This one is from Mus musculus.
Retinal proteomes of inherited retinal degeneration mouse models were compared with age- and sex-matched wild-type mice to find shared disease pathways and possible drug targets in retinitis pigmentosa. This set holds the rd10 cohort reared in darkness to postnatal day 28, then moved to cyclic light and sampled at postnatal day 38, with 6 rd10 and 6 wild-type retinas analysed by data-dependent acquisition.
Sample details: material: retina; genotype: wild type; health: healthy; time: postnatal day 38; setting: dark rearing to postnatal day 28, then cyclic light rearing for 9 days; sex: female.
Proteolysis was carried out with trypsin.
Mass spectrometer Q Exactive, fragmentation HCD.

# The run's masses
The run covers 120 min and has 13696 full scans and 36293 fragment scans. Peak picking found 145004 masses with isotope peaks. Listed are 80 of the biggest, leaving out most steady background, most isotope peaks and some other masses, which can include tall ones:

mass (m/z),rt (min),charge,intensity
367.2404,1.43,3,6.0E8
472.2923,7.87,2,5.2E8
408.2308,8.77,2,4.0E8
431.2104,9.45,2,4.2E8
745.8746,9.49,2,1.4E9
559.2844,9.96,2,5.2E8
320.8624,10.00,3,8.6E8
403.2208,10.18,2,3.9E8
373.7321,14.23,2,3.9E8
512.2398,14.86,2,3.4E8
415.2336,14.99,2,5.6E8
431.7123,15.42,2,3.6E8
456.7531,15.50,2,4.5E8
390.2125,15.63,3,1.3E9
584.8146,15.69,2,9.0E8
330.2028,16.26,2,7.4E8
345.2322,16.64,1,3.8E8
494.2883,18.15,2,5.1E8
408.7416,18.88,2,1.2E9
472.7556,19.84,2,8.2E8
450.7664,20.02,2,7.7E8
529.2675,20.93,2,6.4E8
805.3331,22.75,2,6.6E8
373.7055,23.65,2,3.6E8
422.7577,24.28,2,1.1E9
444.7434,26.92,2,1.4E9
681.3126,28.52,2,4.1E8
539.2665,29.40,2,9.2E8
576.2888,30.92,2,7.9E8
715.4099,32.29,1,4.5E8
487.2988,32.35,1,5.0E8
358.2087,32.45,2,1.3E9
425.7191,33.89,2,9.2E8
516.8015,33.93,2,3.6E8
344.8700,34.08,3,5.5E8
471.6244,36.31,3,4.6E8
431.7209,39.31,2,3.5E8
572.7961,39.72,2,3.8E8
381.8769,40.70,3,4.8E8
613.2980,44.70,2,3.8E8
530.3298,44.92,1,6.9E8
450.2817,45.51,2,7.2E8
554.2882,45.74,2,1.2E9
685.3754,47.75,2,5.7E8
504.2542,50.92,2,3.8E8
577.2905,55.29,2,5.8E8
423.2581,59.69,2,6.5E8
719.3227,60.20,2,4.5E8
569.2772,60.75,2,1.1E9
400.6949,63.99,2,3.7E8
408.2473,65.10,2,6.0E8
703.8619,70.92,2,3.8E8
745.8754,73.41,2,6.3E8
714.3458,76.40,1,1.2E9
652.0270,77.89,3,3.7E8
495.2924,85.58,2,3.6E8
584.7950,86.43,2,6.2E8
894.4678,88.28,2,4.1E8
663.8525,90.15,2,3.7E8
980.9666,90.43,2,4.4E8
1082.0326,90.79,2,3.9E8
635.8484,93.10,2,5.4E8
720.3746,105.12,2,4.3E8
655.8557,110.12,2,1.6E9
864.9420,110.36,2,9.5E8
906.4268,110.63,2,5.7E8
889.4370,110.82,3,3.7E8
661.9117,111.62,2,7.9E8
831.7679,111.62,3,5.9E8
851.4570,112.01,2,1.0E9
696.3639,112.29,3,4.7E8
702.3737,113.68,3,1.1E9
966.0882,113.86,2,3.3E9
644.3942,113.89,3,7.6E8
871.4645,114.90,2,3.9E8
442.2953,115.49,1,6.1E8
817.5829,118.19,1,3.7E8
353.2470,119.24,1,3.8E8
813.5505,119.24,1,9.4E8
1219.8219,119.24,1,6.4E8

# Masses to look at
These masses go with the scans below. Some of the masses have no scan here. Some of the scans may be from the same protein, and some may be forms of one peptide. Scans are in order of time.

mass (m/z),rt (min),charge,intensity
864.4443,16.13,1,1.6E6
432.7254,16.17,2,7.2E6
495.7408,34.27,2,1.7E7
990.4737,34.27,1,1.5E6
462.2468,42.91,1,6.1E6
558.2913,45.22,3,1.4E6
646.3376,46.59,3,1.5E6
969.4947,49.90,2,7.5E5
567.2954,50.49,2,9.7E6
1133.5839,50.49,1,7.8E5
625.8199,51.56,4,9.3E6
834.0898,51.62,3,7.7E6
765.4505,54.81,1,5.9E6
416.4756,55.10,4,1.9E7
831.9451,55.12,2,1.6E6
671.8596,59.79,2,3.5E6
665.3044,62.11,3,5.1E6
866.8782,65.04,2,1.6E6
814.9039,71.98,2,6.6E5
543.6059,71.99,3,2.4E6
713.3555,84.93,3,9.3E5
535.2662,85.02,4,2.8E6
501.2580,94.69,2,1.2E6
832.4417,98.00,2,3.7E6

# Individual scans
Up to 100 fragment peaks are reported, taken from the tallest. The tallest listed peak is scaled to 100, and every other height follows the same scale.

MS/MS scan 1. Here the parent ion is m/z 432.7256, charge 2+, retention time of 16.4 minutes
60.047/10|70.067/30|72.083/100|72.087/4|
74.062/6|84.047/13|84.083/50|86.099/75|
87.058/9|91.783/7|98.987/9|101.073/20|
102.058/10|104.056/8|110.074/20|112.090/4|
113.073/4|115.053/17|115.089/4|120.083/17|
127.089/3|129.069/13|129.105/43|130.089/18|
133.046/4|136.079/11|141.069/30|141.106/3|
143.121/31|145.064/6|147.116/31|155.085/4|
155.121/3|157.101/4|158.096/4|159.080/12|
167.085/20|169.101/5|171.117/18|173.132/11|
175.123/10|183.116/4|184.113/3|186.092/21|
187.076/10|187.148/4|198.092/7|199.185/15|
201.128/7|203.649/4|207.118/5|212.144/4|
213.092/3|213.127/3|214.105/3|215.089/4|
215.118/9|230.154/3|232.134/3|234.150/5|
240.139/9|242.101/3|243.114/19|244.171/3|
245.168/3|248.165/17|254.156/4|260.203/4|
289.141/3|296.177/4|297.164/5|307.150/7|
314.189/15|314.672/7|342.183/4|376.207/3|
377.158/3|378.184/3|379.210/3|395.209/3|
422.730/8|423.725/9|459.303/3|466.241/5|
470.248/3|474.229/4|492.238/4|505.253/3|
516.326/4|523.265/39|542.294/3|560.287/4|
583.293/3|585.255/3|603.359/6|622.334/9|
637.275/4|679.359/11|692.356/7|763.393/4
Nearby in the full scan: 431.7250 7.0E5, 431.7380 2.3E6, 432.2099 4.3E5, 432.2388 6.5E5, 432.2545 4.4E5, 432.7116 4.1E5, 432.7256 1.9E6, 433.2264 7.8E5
Proposed peptide: QGRGSGFR (fairly high, 90%)
Protein: Uncharacterized protein (Q8C3P3)
Identified fragments:
* 523.265 = y(5)
* 120.083 = imm. F
* 314.189 = a(3)
* 679.359 = y(6)
* 423.725 = precursor-H2O++
* 466.241 = y(4)
* 342.183 = b(3)
* 379.210 = y(3)
* 505.253 = y(5)-H2O

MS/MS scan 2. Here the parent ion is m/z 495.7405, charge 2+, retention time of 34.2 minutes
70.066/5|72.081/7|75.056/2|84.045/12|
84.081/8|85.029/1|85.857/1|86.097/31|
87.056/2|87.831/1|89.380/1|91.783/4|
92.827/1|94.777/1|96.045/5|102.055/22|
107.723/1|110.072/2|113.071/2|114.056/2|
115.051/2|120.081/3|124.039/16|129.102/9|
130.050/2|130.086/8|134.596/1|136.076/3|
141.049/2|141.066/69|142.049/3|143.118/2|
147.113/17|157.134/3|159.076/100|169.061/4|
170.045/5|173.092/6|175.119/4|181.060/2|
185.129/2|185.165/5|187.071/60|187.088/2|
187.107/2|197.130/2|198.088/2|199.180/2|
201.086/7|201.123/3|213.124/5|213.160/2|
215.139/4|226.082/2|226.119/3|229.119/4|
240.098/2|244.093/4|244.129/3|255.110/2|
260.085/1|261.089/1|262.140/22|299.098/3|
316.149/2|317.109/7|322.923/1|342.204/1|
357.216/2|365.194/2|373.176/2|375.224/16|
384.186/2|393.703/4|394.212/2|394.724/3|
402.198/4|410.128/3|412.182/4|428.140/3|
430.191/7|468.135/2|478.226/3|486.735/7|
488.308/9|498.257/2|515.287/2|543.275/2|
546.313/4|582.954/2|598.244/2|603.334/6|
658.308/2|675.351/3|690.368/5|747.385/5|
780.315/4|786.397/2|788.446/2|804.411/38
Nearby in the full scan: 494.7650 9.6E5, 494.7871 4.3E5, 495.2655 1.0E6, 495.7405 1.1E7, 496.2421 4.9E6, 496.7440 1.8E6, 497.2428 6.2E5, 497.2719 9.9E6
Proposed peptide: GEGGSDLLDK (high, 99%)
Protein: Purkinje cell protein 2 (L7) (Pcp2, A8IK50)
Identified fragments:
* 159.076 = a(2)
* 187.071 = b(2)
* 804.411 = y(8)
* 86.097 = imm. L/I
* 262.140 = y(2)
* 102.055 = imm. E
* 147.113 = y(1)
* 375.224 = y(3)
* 84.045 = imm. E-H2O
* 129.102 = y(1)-H2O
* 488.308 = y(4)
* 84.081 = imm. K-NH3
* 130.086 = y(1)-NH3
* 486.735 = precursor-H2O++
* 317.109 = int(GGSD)
* 603.334 = y(5)
* 690.368 = y(6)
* 747.385 = y(7)
* 244.093 = b(3)
* 169.061 = b(2)-H2O
* 229.119 = int(DL)
* 393.703 = y(8)-H2O++
* 201.123 = int(DL-CO)
* 244.129 = y(2)-H2O
* 115.051 = int(GG)
* 786.397 = y(8)-H2O
* 316.149 = int(SDL)
* 598.244 = b(7)-H2O
* 357.216 = y(3)-H2O
* 226.082 = b(3)-H2O
* 365.194 = y(7)-H2O++
* 87.056 = int(GG-CO)
* 342.204 = int(DLL)

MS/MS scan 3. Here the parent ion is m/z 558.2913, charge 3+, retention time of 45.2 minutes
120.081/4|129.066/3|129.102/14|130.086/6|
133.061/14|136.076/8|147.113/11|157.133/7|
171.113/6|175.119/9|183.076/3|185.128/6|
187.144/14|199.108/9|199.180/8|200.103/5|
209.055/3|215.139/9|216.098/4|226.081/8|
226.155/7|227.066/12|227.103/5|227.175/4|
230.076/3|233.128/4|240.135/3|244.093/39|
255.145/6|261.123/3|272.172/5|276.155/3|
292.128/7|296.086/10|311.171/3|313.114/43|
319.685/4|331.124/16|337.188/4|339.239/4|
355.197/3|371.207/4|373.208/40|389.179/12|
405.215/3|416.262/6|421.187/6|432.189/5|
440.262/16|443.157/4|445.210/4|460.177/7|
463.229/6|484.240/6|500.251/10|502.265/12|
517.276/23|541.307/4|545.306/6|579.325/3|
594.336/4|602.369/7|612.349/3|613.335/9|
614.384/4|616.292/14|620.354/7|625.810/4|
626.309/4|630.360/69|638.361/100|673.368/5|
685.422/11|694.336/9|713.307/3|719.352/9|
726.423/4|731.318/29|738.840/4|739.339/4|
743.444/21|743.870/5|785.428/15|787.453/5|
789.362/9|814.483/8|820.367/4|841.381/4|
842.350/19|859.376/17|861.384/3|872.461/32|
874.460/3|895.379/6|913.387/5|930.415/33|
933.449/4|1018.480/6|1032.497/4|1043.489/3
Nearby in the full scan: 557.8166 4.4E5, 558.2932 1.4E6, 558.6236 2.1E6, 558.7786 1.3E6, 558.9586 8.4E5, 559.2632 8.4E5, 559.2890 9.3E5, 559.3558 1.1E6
Proposed peptide: KPYQLIAQDNEPEK (high, 99%)
Protein: Excitatory amino acid transporter 1 (Slc1a3, P56564)
Identified fragments:
* 630.360 = b(5)
* 373.208 = y(3)
* 930.415 = y(8)
* 731.318 = y(6)
* 517.276 = b(4)
* 743.444 = b(6)
* 842.350 = y(7)-NH3
* 859.376 = y(7)
* 129.102 = y(1)-H2O
* 616.292 = y(5)
* 502.265 = int(PYQL)
* 389.179 = int(PYQ)
* 147.113 = y(1)
* 500.251 = b(4)-NH3
* 613.335 = b(5)-NH3
* 136.076 = imm. Y
* 814.483 = b(7)
* 226.155 = b(2)
* 602.369 = a(5)
* 484.240 = y(4)-H2O
* 421.187 = y(7)-H2O++
* 130.086 = y(1)-NH3
* 913.387 = y(8)-NH3
* 726.423 = b(6)-NH3
* 371.207 = b(3)-H2O
* 276.155 = y(2)
* 405.215 = int(YQL)
* 355.197 = y(3)-H2O
* 713.307 = y(6)-H2O
* 612.349 = b(5)-H2O

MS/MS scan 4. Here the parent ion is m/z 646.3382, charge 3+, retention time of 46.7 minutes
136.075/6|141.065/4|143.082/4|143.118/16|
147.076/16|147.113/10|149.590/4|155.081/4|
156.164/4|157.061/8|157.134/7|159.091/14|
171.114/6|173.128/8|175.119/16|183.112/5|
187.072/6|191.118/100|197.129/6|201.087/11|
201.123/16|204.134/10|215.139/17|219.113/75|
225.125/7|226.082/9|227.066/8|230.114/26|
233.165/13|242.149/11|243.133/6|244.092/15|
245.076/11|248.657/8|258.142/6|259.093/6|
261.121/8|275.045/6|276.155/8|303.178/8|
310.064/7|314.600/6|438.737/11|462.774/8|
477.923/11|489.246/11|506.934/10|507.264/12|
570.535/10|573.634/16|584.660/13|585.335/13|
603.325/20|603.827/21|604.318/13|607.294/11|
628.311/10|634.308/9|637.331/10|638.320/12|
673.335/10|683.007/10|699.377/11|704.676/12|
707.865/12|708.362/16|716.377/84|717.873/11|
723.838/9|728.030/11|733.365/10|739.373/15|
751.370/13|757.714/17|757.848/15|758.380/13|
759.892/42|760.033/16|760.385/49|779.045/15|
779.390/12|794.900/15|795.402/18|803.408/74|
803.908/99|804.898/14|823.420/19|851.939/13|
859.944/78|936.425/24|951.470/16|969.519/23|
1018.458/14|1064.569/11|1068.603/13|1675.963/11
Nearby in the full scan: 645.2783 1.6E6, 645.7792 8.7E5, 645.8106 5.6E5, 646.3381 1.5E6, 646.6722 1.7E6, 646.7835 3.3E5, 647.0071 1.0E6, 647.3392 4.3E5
Proposed peptide: AFLSSPEHVNRPINGNGK (high, 99%)
Protein: Glutathione S-transferase P 1 (Gstp1, P19157) (or a close relative)
Identified fragments:
* 191.118 = a(2)
* 803.908 = y(15)++ iso1
* 716.377 = y(13)++
* 859.944 = y(16)++
* 219.113 = b(2)
* 803.408 = y(15)++
* 759.892 = y(14)++
* 969.519 = y(9)
* 795.402 = y(15)-NH3++ iso1
* 573.634 = y(16)+++
* 708.362 = y(13)-NH3++ iso1
* 794.900 = y(15)-NH3++
* 751.370 = y(14)-NH3++
* 707.865 = y(13)-NH3++
* 699.377 = y(7)
* 489.246 = y(5)
* 147.113 = y(1)
* 204.134 = y(2)

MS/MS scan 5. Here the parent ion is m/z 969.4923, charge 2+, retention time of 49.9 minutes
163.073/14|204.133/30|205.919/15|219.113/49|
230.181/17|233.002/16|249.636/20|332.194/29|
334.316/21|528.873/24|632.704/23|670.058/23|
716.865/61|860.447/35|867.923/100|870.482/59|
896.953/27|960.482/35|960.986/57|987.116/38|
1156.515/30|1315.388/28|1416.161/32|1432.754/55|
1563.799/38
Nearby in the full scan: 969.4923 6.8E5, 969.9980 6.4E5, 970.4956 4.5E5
Proposed peptide: AFLSSPEHVNRPINGN[Deamidated]GK (very low, 20%) / AFLSSPEHVNRPIN[Deamidated]GNGK (very low, 10%)
Protein: Glutathione S-transferase P 1 (Gstp1, P19157) (or a close relative), if the peptide is right
Identified fragments (top candidate):
* 867.923 = b(16)++
* 716.865 = y(13)++
* 960.986 = precursor-NH3++
* 1432.754 = y(13)
* 219.113 = b(2)
* 960.482 = precursor-H2O++
* 860.447 = y(16)++
* 204.133 = y(2)
* 332.194 = b(3)

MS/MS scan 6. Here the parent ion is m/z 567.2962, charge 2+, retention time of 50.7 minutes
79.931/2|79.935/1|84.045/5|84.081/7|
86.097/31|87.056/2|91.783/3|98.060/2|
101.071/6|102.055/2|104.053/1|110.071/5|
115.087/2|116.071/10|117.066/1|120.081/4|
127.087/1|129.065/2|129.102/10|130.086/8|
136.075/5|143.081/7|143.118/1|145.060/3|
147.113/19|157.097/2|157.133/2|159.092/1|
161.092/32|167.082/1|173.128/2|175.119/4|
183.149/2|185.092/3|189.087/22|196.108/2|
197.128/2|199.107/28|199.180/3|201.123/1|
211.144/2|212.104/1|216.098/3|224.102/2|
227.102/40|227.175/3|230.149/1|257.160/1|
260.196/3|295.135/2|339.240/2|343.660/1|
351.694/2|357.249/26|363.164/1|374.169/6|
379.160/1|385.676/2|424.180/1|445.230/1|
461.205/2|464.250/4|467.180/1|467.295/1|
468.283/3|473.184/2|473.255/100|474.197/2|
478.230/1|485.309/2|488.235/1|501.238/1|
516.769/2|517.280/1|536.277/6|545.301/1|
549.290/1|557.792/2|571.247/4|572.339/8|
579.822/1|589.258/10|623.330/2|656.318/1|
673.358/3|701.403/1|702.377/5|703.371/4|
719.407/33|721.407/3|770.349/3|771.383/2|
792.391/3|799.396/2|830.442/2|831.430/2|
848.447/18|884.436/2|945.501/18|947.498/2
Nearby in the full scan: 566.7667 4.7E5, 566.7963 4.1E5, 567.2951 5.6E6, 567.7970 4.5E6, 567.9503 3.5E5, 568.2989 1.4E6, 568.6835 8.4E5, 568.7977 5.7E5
Proposed peptide: TSPEFSQPLK (high, 99%)
Protein: Thioredoxin-related transmembrane protein 1 (Tmx1, Q8VBT0)
Identified fragments:
* 473.255 = y(8)++
* 227.102 = int(PE)
* 719.407 = y(6)
* 161.092 = a(2)
* 86.097 = imm. L/I
* 199.107 = int(PE-CO)
* 357.249 = y(3)
* 189.087 = b(2)
* 147.113 = y(1)
* 848.447 = y(7)
* 945.501 = y(8)
* 129.102 = y(1)-H2O
* 589.258 = int(PEFSQ)
* 572.339 = y(5)
* 130.086 = y(1)-NH3
* 84.081 = imm. K-NH3
* 101.071 = imm. Q
* 374.169 = int(PEF)
* 84.045 = imm. E-H2O
* 702.377 = y(6)-NH3
* 464.250 = y(8)-H2O++
* 120.081 = imm. F
* 468.283 = y(4)-NH3
* 185.092 = int(SP)
* 216.098 = int(SQ)
* 260.196 = y(2)
* 102.055 = imm. E
* 183.149 = int(PL-CO)
* 351.694 = y(6)-NH3++
* 830.442 = y(7)-H2O
* 157.097 = int(SP-CO)
* 339.240 = y(3)-H2O
* 485.309 = y(4)
* 516.769 = y(9)++
* 831.430 = y(7)-NH3
* 211.144 = int(PL)
* 461.205 = int(SPEF)
* 467.295 = y(4)-H2O
* 363.164 = int(FSQ)
* 167.082 = int(SP-H2O)
* 701.403 = y(6)-H2O

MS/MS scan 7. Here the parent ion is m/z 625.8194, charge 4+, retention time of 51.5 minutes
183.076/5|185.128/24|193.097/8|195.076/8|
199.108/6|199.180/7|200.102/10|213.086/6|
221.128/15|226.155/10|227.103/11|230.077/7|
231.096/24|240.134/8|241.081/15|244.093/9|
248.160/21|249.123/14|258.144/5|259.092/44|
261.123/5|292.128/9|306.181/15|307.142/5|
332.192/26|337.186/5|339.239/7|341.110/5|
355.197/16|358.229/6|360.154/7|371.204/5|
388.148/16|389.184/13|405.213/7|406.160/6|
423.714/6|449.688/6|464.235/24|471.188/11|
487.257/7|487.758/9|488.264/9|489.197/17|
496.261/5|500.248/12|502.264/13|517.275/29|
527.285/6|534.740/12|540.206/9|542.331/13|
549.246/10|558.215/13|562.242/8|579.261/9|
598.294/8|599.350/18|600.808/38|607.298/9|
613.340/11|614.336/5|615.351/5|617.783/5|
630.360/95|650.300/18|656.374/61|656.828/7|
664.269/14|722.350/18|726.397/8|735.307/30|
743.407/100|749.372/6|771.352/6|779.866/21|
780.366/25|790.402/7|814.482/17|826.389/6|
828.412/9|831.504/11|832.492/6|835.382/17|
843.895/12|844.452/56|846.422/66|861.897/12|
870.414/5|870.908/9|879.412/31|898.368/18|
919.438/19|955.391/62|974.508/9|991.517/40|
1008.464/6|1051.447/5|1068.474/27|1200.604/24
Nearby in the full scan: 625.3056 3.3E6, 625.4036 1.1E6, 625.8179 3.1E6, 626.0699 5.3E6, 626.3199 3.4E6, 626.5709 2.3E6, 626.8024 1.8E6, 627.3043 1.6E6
Relative to scan 3, the neutral mass is about 827.40 Da heavier. The peaks in common include that scan's b(2), b(4), b(5) and b(7). Moved by the same mass: scan 3's y(1) to 974.508 (y(9) here), y(3) to 1200.604 (y(11) here).
Proposed peptide: KPYQLIAQDNEPEKPVADSETK (high, 99%)
Protein: Excitatory amino acid transporter 1 (Slc1a3, P56564)
Identified fragments:
* 630.360 = b(5)
* 846.422 = y(8)
* 600.808 = y(11)++
* 879.412 = y(16)++
* 517.275 = b(4)
* 780.366 = y(14)++ iso1
* 464.235 = y(4)
* 1200.604 = y(11)
* 779.866 = y(14)++
* 248.160 = y(2)
* 722.350 = y(13)++
* 650.300 = y(6)
* 835.382 = y(15)-NH3++
* 814.482 = b(7)
* 355.197 = int(PEK)
* 502.264 = int(PYQL)
* 389.184 = int(PYQ)
* 500.248 = b(4)-NH3
* 843.895 = y(15)++
* 613.340 = b(5)-NH3
* 226.155 = b(2)
* 974.508 = y(9)
* 488.264 = y(9)++ iso1
* 870.908 = y(16)-NH3++
* 487.758 = y(9)++
* 828.412 = y(8)-H2O
* 579.261 = y(5)
* 562.242 = y(5)-NH3
* 405.213 = int(YQL)
* 771.352 = y(14)-NH3++
* 749.372 = y(7)
* 423.714 = y(8)++
* 615.351 = int(PYQLI)
* 371.204 = b(3)-H2O
* 870.414 = y(16)-H2O++
* 337.186 = int(PEK-H2O)
Looks chimeric with: EEFTSGGPLGQK [z=2] - b(2) 259.092, y(3) 332.192, b(3) 406.160, y(5) 542.331, y(6) 599.350, y(7) 656.374, y(8) 743.407, y(9) 844.452, y(10) 991.517

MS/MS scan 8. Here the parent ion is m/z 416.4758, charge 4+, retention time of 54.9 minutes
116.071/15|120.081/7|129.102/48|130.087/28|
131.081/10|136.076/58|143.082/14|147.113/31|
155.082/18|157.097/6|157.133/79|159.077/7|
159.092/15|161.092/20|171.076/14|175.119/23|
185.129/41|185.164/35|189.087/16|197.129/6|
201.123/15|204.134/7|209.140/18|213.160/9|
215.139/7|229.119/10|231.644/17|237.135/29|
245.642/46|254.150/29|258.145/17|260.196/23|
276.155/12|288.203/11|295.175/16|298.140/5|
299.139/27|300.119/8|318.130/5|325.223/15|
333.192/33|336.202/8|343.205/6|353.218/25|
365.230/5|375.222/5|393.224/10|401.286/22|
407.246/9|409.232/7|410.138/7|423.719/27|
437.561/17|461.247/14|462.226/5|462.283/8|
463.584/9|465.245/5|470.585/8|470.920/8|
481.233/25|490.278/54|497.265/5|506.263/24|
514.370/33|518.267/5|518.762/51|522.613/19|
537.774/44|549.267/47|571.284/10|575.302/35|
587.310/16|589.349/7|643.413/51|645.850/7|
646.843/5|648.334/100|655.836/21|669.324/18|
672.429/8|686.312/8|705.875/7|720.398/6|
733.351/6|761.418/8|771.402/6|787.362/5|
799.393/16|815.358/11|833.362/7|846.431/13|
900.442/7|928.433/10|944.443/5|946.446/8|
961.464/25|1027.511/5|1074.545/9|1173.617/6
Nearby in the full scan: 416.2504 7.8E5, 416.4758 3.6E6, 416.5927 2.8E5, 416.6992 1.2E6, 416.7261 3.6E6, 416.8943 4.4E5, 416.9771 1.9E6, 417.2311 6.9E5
Proposed peptide: PGVVHVIDIDRGEEK (high, 99%)
Protein: Aquaporin-4 (Aqp4, P55088)
Identified fragments:
* 490.278 = b(5)
* 129.102 = y(1)-H2O
* 245.642 = b(5)++
* 537.774 = y(9)++
* 147.113 = y(1)
* 254.150 = b(3)
* 130.087 = y(1)-NH3
* 423.719 = y(7)++
* 353.218 = b(4)
* 481.233 = y(8)++
* 961.464 = y(8)
* 506.263 = b(14)+++
* 655.836 = y(11)++
* 522.613 = y(14)+++
* 155.082 = b(2)
* 437.561 = y(11)+++
* 258.145 = y(2)-H2O
* 587.310 = y(10)++
* 295.175 = b(6)++
* 325.223 = a(4)
* 846.431 = y(7)
* 276.155 = y(2)
* 393.224 = int(GVVH)
* 1074.545 = y(9)
* 336.202 = int(VVH)
* 462.283 = a(5)
* 470.920 = y(12)+++ iso1
* 470.585 = y(12)+++
* 409.232 = b(8)++
* 589.349 = b(6)
* 1173.617 = y(10)
* 733.351 = y(6)
* 465.245 = int(HVID)

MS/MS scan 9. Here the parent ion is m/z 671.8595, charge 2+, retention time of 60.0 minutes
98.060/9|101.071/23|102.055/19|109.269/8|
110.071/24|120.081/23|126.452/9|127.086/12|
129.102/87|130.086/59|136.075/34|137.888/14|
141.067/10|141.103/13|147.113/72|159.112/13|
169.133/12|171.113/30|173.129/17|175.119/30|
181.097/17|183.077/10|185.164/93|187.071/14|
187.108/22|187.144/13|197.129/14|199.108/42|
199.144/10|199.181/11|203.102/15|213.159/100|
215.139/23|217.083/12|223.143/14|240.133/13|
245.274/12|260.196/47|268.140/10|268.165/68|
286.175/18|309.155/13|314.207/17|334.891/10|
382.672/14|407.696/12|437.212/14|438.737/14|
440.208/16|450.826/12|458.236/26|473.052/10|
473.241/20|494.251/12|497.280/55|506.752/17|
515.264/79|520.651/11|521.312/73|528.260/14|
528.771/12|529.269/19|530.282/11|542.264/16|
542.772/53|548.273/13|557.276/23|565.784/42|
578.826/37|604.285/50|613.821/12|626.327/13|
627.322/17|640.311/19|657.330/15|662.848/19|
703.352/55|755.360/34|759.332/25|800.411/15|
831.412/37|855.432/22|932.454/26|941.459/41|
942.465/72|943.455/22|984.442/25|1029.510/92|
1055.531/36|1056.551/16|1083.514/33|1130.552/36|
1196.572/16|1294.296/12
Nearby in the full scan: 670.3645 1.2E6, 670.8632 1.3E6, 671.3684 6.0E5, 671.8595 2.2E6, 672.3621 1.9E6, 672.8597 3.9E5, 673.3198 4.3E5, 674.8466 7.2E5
Proposed peptide: VLTPTQVMNRPS (high, 99%)
Protein: Phosphatidylethanolamine-binding protein 1 (Pebp1, P70296)
Identified fragments:
* 213.159 = b(2)
* 185.164 = a(2)
* 1029.510 = y(9)
* 515.264 = y(9)++
* 703.352 = y(6)
* 604.285 = y(5)
* 565.784 = y(10)++
* 831.412 = y(7)
* 1130.552 = y(10)
* 932.454 = y(8)
* 101.071 = imm. Q
* 557.276 = y(10)-NH3++
* 473.241 = y(4)
* 662.848 = precursor-H2O++
* 506.752 = y(9)-NH3++
* 314.207 = b(3)
* 203.102 = y(2)
* 407.696 = y(7)-NH3++

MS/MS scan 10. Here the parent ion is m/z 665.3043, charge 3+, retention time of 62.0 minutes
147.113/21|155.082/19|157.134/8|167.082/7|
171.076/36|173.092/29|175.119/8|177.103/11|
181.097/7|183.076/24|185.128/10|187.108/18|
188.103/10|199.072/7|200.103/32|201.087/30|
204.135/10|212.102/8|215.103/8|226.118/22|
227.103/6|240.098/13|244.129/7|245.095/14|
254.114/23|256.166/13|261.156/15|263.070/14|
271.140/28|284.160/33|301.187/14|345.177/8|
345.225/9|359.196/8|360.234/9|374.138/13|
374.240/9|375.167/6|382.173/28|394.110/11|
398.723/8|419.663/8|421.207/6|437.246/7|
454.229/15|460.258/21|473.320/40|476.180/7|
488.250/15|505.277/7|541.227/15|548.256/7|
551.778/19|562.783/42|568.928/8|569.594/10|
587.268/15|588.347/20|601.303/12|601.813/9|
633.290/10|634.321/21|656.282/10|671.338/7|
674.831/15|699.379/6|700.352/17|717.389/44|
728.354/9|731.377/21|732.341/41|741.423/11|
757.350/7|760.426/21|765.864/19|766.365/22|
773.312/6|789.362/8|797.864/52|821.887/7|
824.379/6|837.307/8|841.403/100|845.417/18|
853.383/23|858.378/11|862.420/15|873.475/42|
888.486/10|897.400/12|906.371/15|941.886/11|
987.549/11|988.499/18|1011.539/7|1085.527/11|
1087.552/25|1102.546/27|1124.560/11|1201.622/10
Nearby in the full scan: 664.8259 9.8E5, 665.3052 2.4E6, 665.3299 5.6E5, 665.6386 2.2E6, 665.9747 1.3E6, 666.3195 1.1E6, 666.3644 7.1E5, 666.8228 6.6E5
Proposed peptide: EAAQMDM[Oxidation]VNDGVEDLRGK (high, 99%)
Protein: Glutathione S-transferase P 1 (Gstp1, P19157)
Identified fragments:
* 797.864 = y(14)++
* 717.389 = y(6)
* 873.475 = y(8)
* 732.341 = y(13)++
* 473.320 = y(4)
* 201.087 = b(2)
* 173.092 = a(2)
* 271.140 = int(AAQ)
* 382.173 = b(4)-H2O
* 1102.546 = y(10)
* 183.076 = b(2)-H2O
* 853.383 = y(15)-NH3++
* 254.114 = b(3)-H2O
* 766.365 = y(14)-CH4SO++ iso1
* 147.113 = y(1)
* 588.347 = y(5)
* 551.778 = y(10)++
* 765.864 = y(14)-CH4SO++
* 187.108 = y(2)-NH3
* 988.499 = y(9)
* 700.352 = y(6)-NH3
* 674.831 = y(12)++
* 601.303 = y(11)++
* 897.400 = y(16)++
* 394.110 = int(MDM[Oxidation])
* 1085.527 = y(10)-NH3
* 1201.622 = y(11)
* 204.135 = y(2)
* 360.234 = y(3)
* 789.362 = y(14)-NH3++
* 359.196 = y(6)++
* 437.246 = y(8)++
* 244.129 = a(3)
* 476.180 = int(DM[Oxidation]VN)
* 699.379 = y(6)-H2O

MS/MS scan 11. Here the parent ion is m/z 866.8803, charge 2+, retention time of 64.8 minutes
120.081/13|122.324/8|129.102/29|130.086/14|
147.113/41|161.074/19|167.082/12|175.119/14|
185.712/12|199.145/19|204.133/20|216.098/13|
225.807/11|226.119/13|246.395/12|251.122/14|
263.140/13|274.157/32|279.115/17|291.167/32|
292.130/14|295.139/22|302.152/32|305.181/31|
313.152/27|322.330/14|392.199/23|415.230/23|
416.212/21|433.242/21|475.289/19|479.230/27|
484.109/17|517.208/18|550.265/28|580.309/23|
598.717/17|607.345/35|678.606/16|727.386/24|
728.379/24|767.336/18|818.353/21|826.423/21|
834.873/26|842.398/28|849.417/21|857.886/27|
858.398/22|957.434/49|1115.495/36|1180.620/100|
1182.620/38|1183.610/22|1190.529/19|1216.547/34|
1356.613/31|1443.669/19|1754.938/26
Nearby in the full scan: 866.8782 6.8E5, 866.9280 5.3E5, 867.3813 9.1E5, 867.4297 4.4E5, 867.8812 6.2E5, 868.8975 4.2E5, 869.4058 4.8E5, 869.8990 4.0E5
Proposed peptide: PSQGM[Oxidation]TSADDFFQGTK (high, 99%)
Protein: Dihydropyrimidinase-related protein 1 (Crmp1, P97427)
Identified fragments:
* 957.434 = y(8)
* 147.113 = y(1)
* 1115.495 = y(10)
* 1216.547 = y(11)
* 305.181 = y(3)
* 1356.613 = y(13)-CH4SO
* 129.102 = y(1)-H2O
* 842.398 = y(7)
* 313.152 = b(3)
* 857.886 = precursor-H2O++
* 727.386 = y(6)
* 580.309 = y(5)
* 415.230 = y(4)-H2O
* 295.139 = b(3)-H2O
* 416.212 = y(4)-NH3
* 818.353 = y(15)++
* 433.242 = y(4)
* 517.208 = b(5)
* 130.086 = y(1)-NH3
* 120.081 = imm. F
* 167.082 = b(2)-H2O

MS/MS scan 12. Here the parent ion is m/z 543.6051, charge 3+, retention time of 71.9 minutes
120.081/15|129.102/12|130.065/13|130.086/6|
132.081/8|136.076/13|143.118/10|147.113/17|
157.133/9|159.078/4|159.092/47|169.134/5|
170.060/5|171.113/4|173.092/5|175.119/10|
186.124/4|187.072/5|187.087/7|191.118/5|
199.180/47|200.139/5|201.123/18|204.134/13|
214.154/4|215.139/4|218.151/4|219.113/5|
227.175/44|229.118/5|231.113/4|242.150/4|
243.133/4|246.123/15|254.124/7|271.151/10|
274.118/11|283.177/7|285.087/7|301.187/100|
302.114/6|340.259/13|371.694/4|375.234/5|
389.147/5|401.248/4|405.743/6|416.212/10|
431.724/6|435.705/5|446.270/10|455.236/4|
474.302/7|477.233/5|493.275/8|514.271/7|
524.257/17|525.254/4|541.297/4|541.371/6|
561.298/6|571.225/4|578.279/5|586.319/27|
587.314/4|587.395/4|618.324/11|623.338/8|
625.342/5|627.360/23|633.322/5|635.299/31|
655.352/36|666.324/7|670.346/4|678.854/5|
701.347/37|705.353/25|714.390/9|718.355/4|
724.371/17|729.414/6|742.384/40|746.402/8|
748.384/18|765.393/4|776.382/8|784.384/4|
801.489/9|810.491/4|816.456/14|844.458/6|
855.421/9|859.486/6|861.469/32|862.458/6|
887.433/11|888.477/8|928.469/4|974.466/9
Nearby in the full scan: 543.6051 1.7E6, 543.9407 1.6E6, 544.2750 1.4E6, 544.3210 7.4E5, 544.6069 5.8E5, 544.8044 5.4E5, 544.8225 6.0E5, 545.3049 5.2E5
Proposed peptide: NRPSSISWDGLDPGK (high, 99%)
Protein: Phosphatidylethanolamine-binding protein 1 (Pebp1, P70296)
Identified fragments:
* 301.187 = y(3)
* 159.092 = imm. W
* 742.384 = b(7)
* 701.347 = y(7)
* 655.352 = b(6)
* 586.319 = y(6)
* 627.360 = a(6)
* 147.113 = y(1)
* 724.371 = b(7)-H2O
* 524.257 = b(5)-H2O
* 204.134 = y(2)
* 129.102 = y(1)-H2O
* 887.433 = y(8)
* 271.151 = b(2)
* 416.212 = y(4)
* 974.466 = y(9)
* 714.390 = a(7)
* 254.124 = b(2)-NH3
* 283.177 = y(3)-H2O
* 130.086 = y(1)-NH3
* 389.147 = int(SWD)
* 435.705 = y(8)-NH3++
* 371.694 = b(7)++
* 928.469 = b(8)
* 186.124 = y(2)-H2O
* 455.236 = b(4)

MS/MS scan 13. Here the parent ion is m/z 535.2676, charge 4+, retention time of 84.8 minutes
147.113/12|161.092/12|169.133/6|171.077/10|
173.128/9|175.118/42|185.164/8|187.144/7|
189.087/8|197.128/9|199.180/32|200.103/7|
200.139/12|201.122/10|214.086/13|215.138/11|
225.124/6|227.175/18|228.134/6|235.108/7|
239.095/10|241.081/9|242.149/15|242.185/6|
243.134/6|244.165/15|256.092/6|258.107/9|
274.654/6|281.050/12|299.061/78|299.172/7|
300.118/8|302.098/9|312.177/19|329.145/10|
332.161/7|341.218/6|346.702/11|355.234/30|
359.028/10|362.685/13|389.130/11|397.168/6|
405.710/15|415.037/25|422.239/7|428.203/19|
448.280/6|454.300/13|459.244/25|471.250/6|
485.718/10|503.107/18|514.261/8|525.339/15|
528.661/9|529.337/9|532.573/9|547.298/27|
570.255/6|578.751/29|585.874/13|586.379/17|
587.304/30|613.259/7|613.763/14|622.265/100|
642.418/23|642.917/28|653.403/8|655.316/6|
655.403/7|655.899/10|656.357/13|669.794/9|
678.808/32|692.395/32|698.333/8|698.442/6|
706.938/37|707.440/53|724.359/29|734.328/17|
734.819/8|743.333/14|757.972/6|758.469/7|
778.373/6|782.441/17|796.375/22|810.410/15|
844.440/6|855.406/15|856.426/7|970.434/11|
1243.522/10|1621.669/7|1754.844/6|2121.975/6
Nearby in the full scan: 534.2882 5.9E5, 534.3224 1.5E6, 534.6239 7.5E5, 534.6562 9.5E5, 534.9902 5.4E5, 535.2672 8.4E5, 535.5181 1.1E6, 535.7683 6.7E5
Proposed peptide: ILQVAQELSGEDMHQFHR (high, 99%)
Protein: Translin-associated protein X (Tsnax, Q9QZE7)
Identified fragments:
* 622.265 = y(10)++
* 175.118 = y(1)
* 678.808 = y(11)++
* 199.180 = a(2)
* 355.234 = b(3)
* 587.304 = y(4)
* 578.751 = y(9)++
* 724.359 = y(5)
* 459.244 = y(3)
* 428.203 = y(6)++
* 312.177 = y(2)
* 227.175 = b(2)
* 734.328 = y(12)-H2O++
* 782.441 = b(7)
* 855.406 = y(6)
* 525.339 = b(5)
* 743.333 = y(12)++
* 362.685 = y(5)++
* 454.300 = b(4)
* 970.434 = y(7)
* 389.130 = int(SGED)
* 1243.522 = y(10)
* 485.718 = y(7)++
* 329.145 = int(AQE)
* 669.794 = y(11)-H2O++
* 302.098 = int(GED)
* 734.819 = y(12)-NH3++
* 653.403 = b(6)
* 613.259 = y(10)-H2O++
* 299.172 = int(QVA)
* 655.316 = b(17)+++
* 341.218 = int(LQV)

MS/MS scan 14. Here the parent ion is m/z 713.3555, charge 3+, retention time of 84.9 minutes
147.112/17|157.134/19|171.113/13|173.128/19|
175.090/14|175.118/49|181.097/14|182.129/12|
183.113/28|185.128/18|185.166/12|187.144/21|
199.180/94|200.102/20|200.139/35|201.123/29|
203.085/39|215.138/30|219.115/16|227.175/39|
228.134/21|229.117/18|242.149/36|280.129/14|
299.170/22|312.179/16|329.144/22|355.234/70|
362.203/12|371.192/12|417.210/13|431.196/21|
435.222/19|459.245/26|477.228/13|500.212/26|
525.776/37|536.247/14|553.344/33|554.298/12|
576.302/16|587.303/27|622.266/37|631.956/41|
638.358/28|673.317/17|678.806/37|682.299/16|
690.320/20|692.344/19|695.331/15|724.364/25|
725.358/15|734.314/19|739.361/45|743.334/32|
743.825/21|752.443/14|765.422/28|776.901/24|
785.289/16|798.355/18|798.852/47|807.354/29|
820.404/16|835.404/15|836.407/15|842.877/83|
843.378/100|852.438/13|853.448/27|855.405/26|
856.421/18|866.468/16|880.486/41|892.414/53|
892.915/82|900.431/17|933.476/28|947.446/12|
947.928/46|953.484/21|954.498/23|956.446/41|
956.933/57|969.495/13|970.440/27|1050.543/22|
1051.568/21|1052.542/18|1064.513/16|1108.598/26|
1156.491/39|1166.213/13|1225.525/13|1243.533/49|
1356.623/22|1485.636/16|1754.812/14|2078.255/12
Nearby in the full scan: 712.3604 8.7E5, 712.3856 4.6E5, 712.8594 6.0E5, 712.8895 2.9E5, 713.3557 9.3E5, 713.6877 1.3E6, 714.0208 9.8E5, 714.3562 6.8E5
Same neutral mass as scan 13, in a different charge state and at about the same time. Recurring here: that scan's y(4), y(5), y(6), y(7), y(10), y(10)++, y(11)++ and y(12)++.
Proposed peptide: ILQVAQELSGEDMHQFHR (high, 99%)
Protein: Translin-associated protein X (Tsnax, Q9QZE7)
Identified fragments:
* 843.378 = y(14)++ iso1
* 199.180 = a(2)
* 842.877 = y(14)++
* 892.915 = y(15)++ iso1
* 355.234 = b(3)
* 892.414 = y(15)++
* 1243.533 = y(10)
* 175.118 = y(1)
* 798.852 = y(13)-NH3++
* 947.928 = y(16)-NH3++
* 956.446 = y(16)++
* 227.175 = b(2)
* 1156.491 = y(9)
* 622.266 = y(10)++
* 678.806 = y(11)++
* 743.334 = y(12)++
* 807.354 = y(13)++
* 765.422 = b(7)-NH3
* 970.440 = y(7)
* 587.303 = y(4)
* 855.405 = y(6)
* 459.245 = y(3)
* 724.364 = y(5)
* 329.144 = int(AQE)
* 299.170 = int(QVA)
* 1356.623 = y(11)
* 734.314 = y(12)-H2O++
* 798.355 = y(13)-H2O++
* 1485.636 = y(12)
* 312.179 = y(2)
* 1225.525 = y(10)-H2O
* 947.446 = y(16)-H2O++
* 371.192 = int(QEL)
Looks chimeric with: EPFPTIYVDSQK [z=2] - y(1) 147.112, y(3) 362.203, y(4) 477.228, y(5) 576.302, y(6) 739.361, y(9) 1050.543

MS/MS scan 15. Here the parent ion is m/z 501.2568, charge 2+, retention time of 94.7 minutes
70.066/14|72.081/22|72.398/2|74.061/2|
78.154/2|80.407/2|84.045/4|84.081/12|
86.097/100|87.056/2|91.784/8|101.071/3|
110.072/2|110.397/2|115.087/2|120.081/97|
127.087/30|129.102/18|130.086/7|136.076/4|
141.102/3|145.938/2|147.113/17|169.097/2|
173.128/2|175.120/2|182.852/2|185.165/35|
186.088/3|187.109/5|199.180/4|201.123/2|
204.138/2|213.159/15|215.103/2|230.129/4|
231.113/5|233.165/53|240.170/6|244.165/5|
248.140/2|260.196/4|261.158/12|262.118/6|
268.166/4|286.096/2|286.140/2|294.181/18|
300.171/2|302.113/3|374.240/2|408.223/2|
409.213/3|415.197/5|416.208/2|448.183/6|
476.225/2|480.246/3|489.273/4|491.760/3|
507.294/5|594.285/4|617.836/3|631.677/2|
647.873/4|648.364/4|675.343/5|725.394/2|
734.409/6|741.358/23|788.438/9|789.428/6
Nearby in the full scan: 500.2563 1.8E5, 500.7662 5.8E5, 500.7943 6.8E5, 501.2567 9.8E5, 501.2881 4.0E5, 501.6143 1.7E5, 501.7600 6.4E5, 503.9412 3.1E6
Proposed peptide: FIFNADFK (high, 99%)
Protein: Cullin-4A (Cul4a, Q3TCH7)
Identified fragments:
* 86.097 = imm. L/I
* 120.081 = imm. F
* 233.165 = a(2)
* 741.358 = y(6)
* 294.181 = y(2)
* 129.102 = y(1)-H2O
* 147.113 = y(1)
* 261.158 = b(2)
* 84.081 = imm. K-NH3
* 130.086 = y(1)-NH3
* 448.183 = int(FNAD)
* 262.118 = int(FN)
* 594.285 = y(5)
* 409.213 = y(3)
* 480.246 = y(4)
* 186.088 = int(NA)
* 408.223 = b(3)
* 87.056 = imm. N

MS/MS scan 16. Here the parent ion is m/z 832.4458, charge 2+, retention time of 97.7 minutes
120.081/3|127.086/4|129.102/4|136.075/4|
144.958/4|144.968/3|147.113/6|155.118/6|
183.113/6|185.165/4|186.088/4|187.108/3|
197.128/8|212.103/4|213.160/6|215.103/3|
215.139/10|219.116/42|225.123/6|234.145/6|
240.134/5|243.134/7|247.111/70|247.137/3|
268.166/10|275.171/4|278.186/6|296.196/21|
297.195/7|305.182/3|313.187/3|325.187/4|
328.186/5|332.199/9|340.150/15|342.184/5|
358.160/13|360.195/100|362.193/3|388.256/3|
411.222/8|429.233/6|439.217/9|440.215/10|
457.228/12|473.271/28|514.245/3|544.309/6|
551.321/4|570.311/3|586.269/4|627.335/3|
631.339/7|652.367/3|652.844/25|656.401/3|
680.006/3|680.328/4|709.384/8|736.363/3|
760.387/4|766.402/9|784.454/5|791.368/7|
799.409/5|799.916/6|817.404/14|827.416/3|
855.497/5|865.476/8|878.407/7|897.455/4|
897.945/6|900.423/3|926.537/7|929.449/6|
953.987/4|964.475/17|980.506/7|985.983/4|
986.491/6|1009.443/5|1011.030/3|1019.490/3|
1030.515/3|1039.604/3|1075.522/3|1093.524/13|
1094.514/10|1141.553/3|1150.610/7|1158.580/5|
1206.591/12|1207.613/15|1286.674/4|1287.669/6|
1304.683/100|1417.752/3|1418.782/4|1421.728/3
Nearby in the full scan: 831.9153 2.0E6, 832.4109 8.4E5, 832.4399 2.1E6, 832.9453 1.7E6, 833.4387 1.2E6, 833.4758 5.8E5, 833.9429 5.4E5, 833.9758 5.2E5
Proposed peptide: M[Oxidation]VIPGGIDVNTYLQK (fairly high, 90%)
Protein: Dihydropyrimidinase-related protein 1 (Crmp1, P97427)
Identified fragments:
* 1304.683 = y(12)
* 360.195 = b(3)
* 247.111 = b(2)
* 219.116 = a(2)
* 652.844 = y(12)++
* 296.196 = b(3)-CH4SO
* 268.166 = int(IPG)
* 440.215 = int(PGGID)
* 766.402 = y(6)
* 332.199 = a(3)
* 865.476 = y(7)
* 709.384 = y(13)++
* 980.506 = y(8)
* 1150.610 = y(10)
* 147.113 = y(1)
* 1287.669 = y(12)-NH3
* 213.160 = int(VI)
* 183.113 = b(2)-CH4SO
* 328.186 = int(IDV)
* 342.184 = b(3)-H2O
* 799.409 = b(8)
* 129.102 = y(1)-H2O
* 551.321 = y(4)
* 325.187 = int(IPGG)
* 185.165 = int(VI-CO)
* 136.075 = imm. Y
* 212.103 = int(PGG)
* 1286.674 = y(12)-H2O
* 275.171 = y(2)
* 187.108 = int(DV-CO)
* 1417.752 = y(13)
* 652.367 = y(5)
* 215.103 = int(DV)
* 388.256 = y(3)

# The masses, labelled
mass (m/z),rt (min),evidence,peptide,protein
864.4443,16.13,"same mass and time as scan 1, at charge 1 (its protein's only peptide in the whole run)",QGRGSGFR,Uncharacterized protein (Q8C3P3) (rests on one peptide)
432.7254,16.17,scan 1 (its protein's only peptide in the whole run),QGRGSGFR,Uncharacterized protein (Q8C3P3) (rests on one peptide)
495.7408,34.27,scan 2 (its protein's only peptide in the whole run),GEGGSDLLDK,Pcp2 (rests on one peptide)
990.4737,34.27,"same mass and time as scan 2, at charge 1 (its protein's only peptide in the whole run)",GEGGSDLLDK,Pcp2 (rests on one peptide)
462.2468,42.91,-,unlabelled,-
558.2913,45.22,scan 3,KPYQLIAQDNEPEK,Slc1a3
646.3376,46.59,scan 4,AFLSSPEHVNRPINGNGK,Gstp1 (or a close relative)
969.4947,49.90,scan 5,AFLSSPEHVNRPINGN[Deamidated]GK (only a guess),"Gstp1 (or a close relative), if the peptide is right"
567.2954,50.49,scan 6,TSPEFSQPLK,Tmx1
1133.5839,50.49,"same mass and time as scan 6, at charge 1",TSPEFSQPLK,Tmx1
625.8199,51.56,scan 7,KPYQLIAQDNEPEKPVADSETK,Slc1a3
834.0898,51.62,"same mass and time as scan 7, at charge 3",KPYQLIAQDNEPEKPVADSETK,Slc1a3
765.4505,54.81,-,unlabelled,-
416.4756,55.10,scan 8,PGVVHVIDIDRGEEK,Aqp4
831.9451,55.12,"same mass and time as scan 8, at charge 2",PGVVHVIDIDRGEEK,Aqp4
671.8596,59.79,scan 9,VLTPTQVMNRPS,Pebp1
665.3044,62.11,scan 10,EAAQMDM[Oxidation]VNDGVEDLRGK,Gstp1
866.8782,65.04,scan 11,PSQGM[Oxidation]TSADDFFQGTK,Crmp1
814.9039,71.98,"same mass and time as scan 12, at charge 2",NRPSSISWDGLDPGK,Pebp1
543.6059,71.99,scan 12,NRPSSISWDGLDPGK,Pebp1
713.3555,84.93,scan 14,ILQVAQELSGEDMHQFHR,Tsnax
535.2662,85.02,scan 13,ILQVAQELSGEDMHQFHR,Tsnax
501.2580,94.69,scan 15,FIFNADFK,Cul4a
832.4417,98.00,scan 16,M[Oxidation]VIPGGIDVNTYLQK,Crmp1

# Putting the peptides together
- Scans 3 and 7: 2 peptides of Excitatory amino acid transporter 1 (Slc1a3, P56564). These scans cover residues 521-542 of its 543 residues.
- Scans 4 and 10: 2 peptides of Glutathione S-transferase P 1 (Gstp1, P19157). These scans cover residues 86-103 and 192-209 of its 210 residues. 1 of the peptides could also come from a close relative. Scan 5 may belong here too.
- Scans 9 and 12: 2 peptides of Phosphatidylethanolamine-binding protein 1 (Pebp1, P70296). These scans cover residues 40-62 of its 187 residues.
- Scans 11 and 16: 2 peptides of Dihydropyrimidinase-related protein 1 (Crmp1, P97427). These scans cover residues 64-94 of its 572 residues.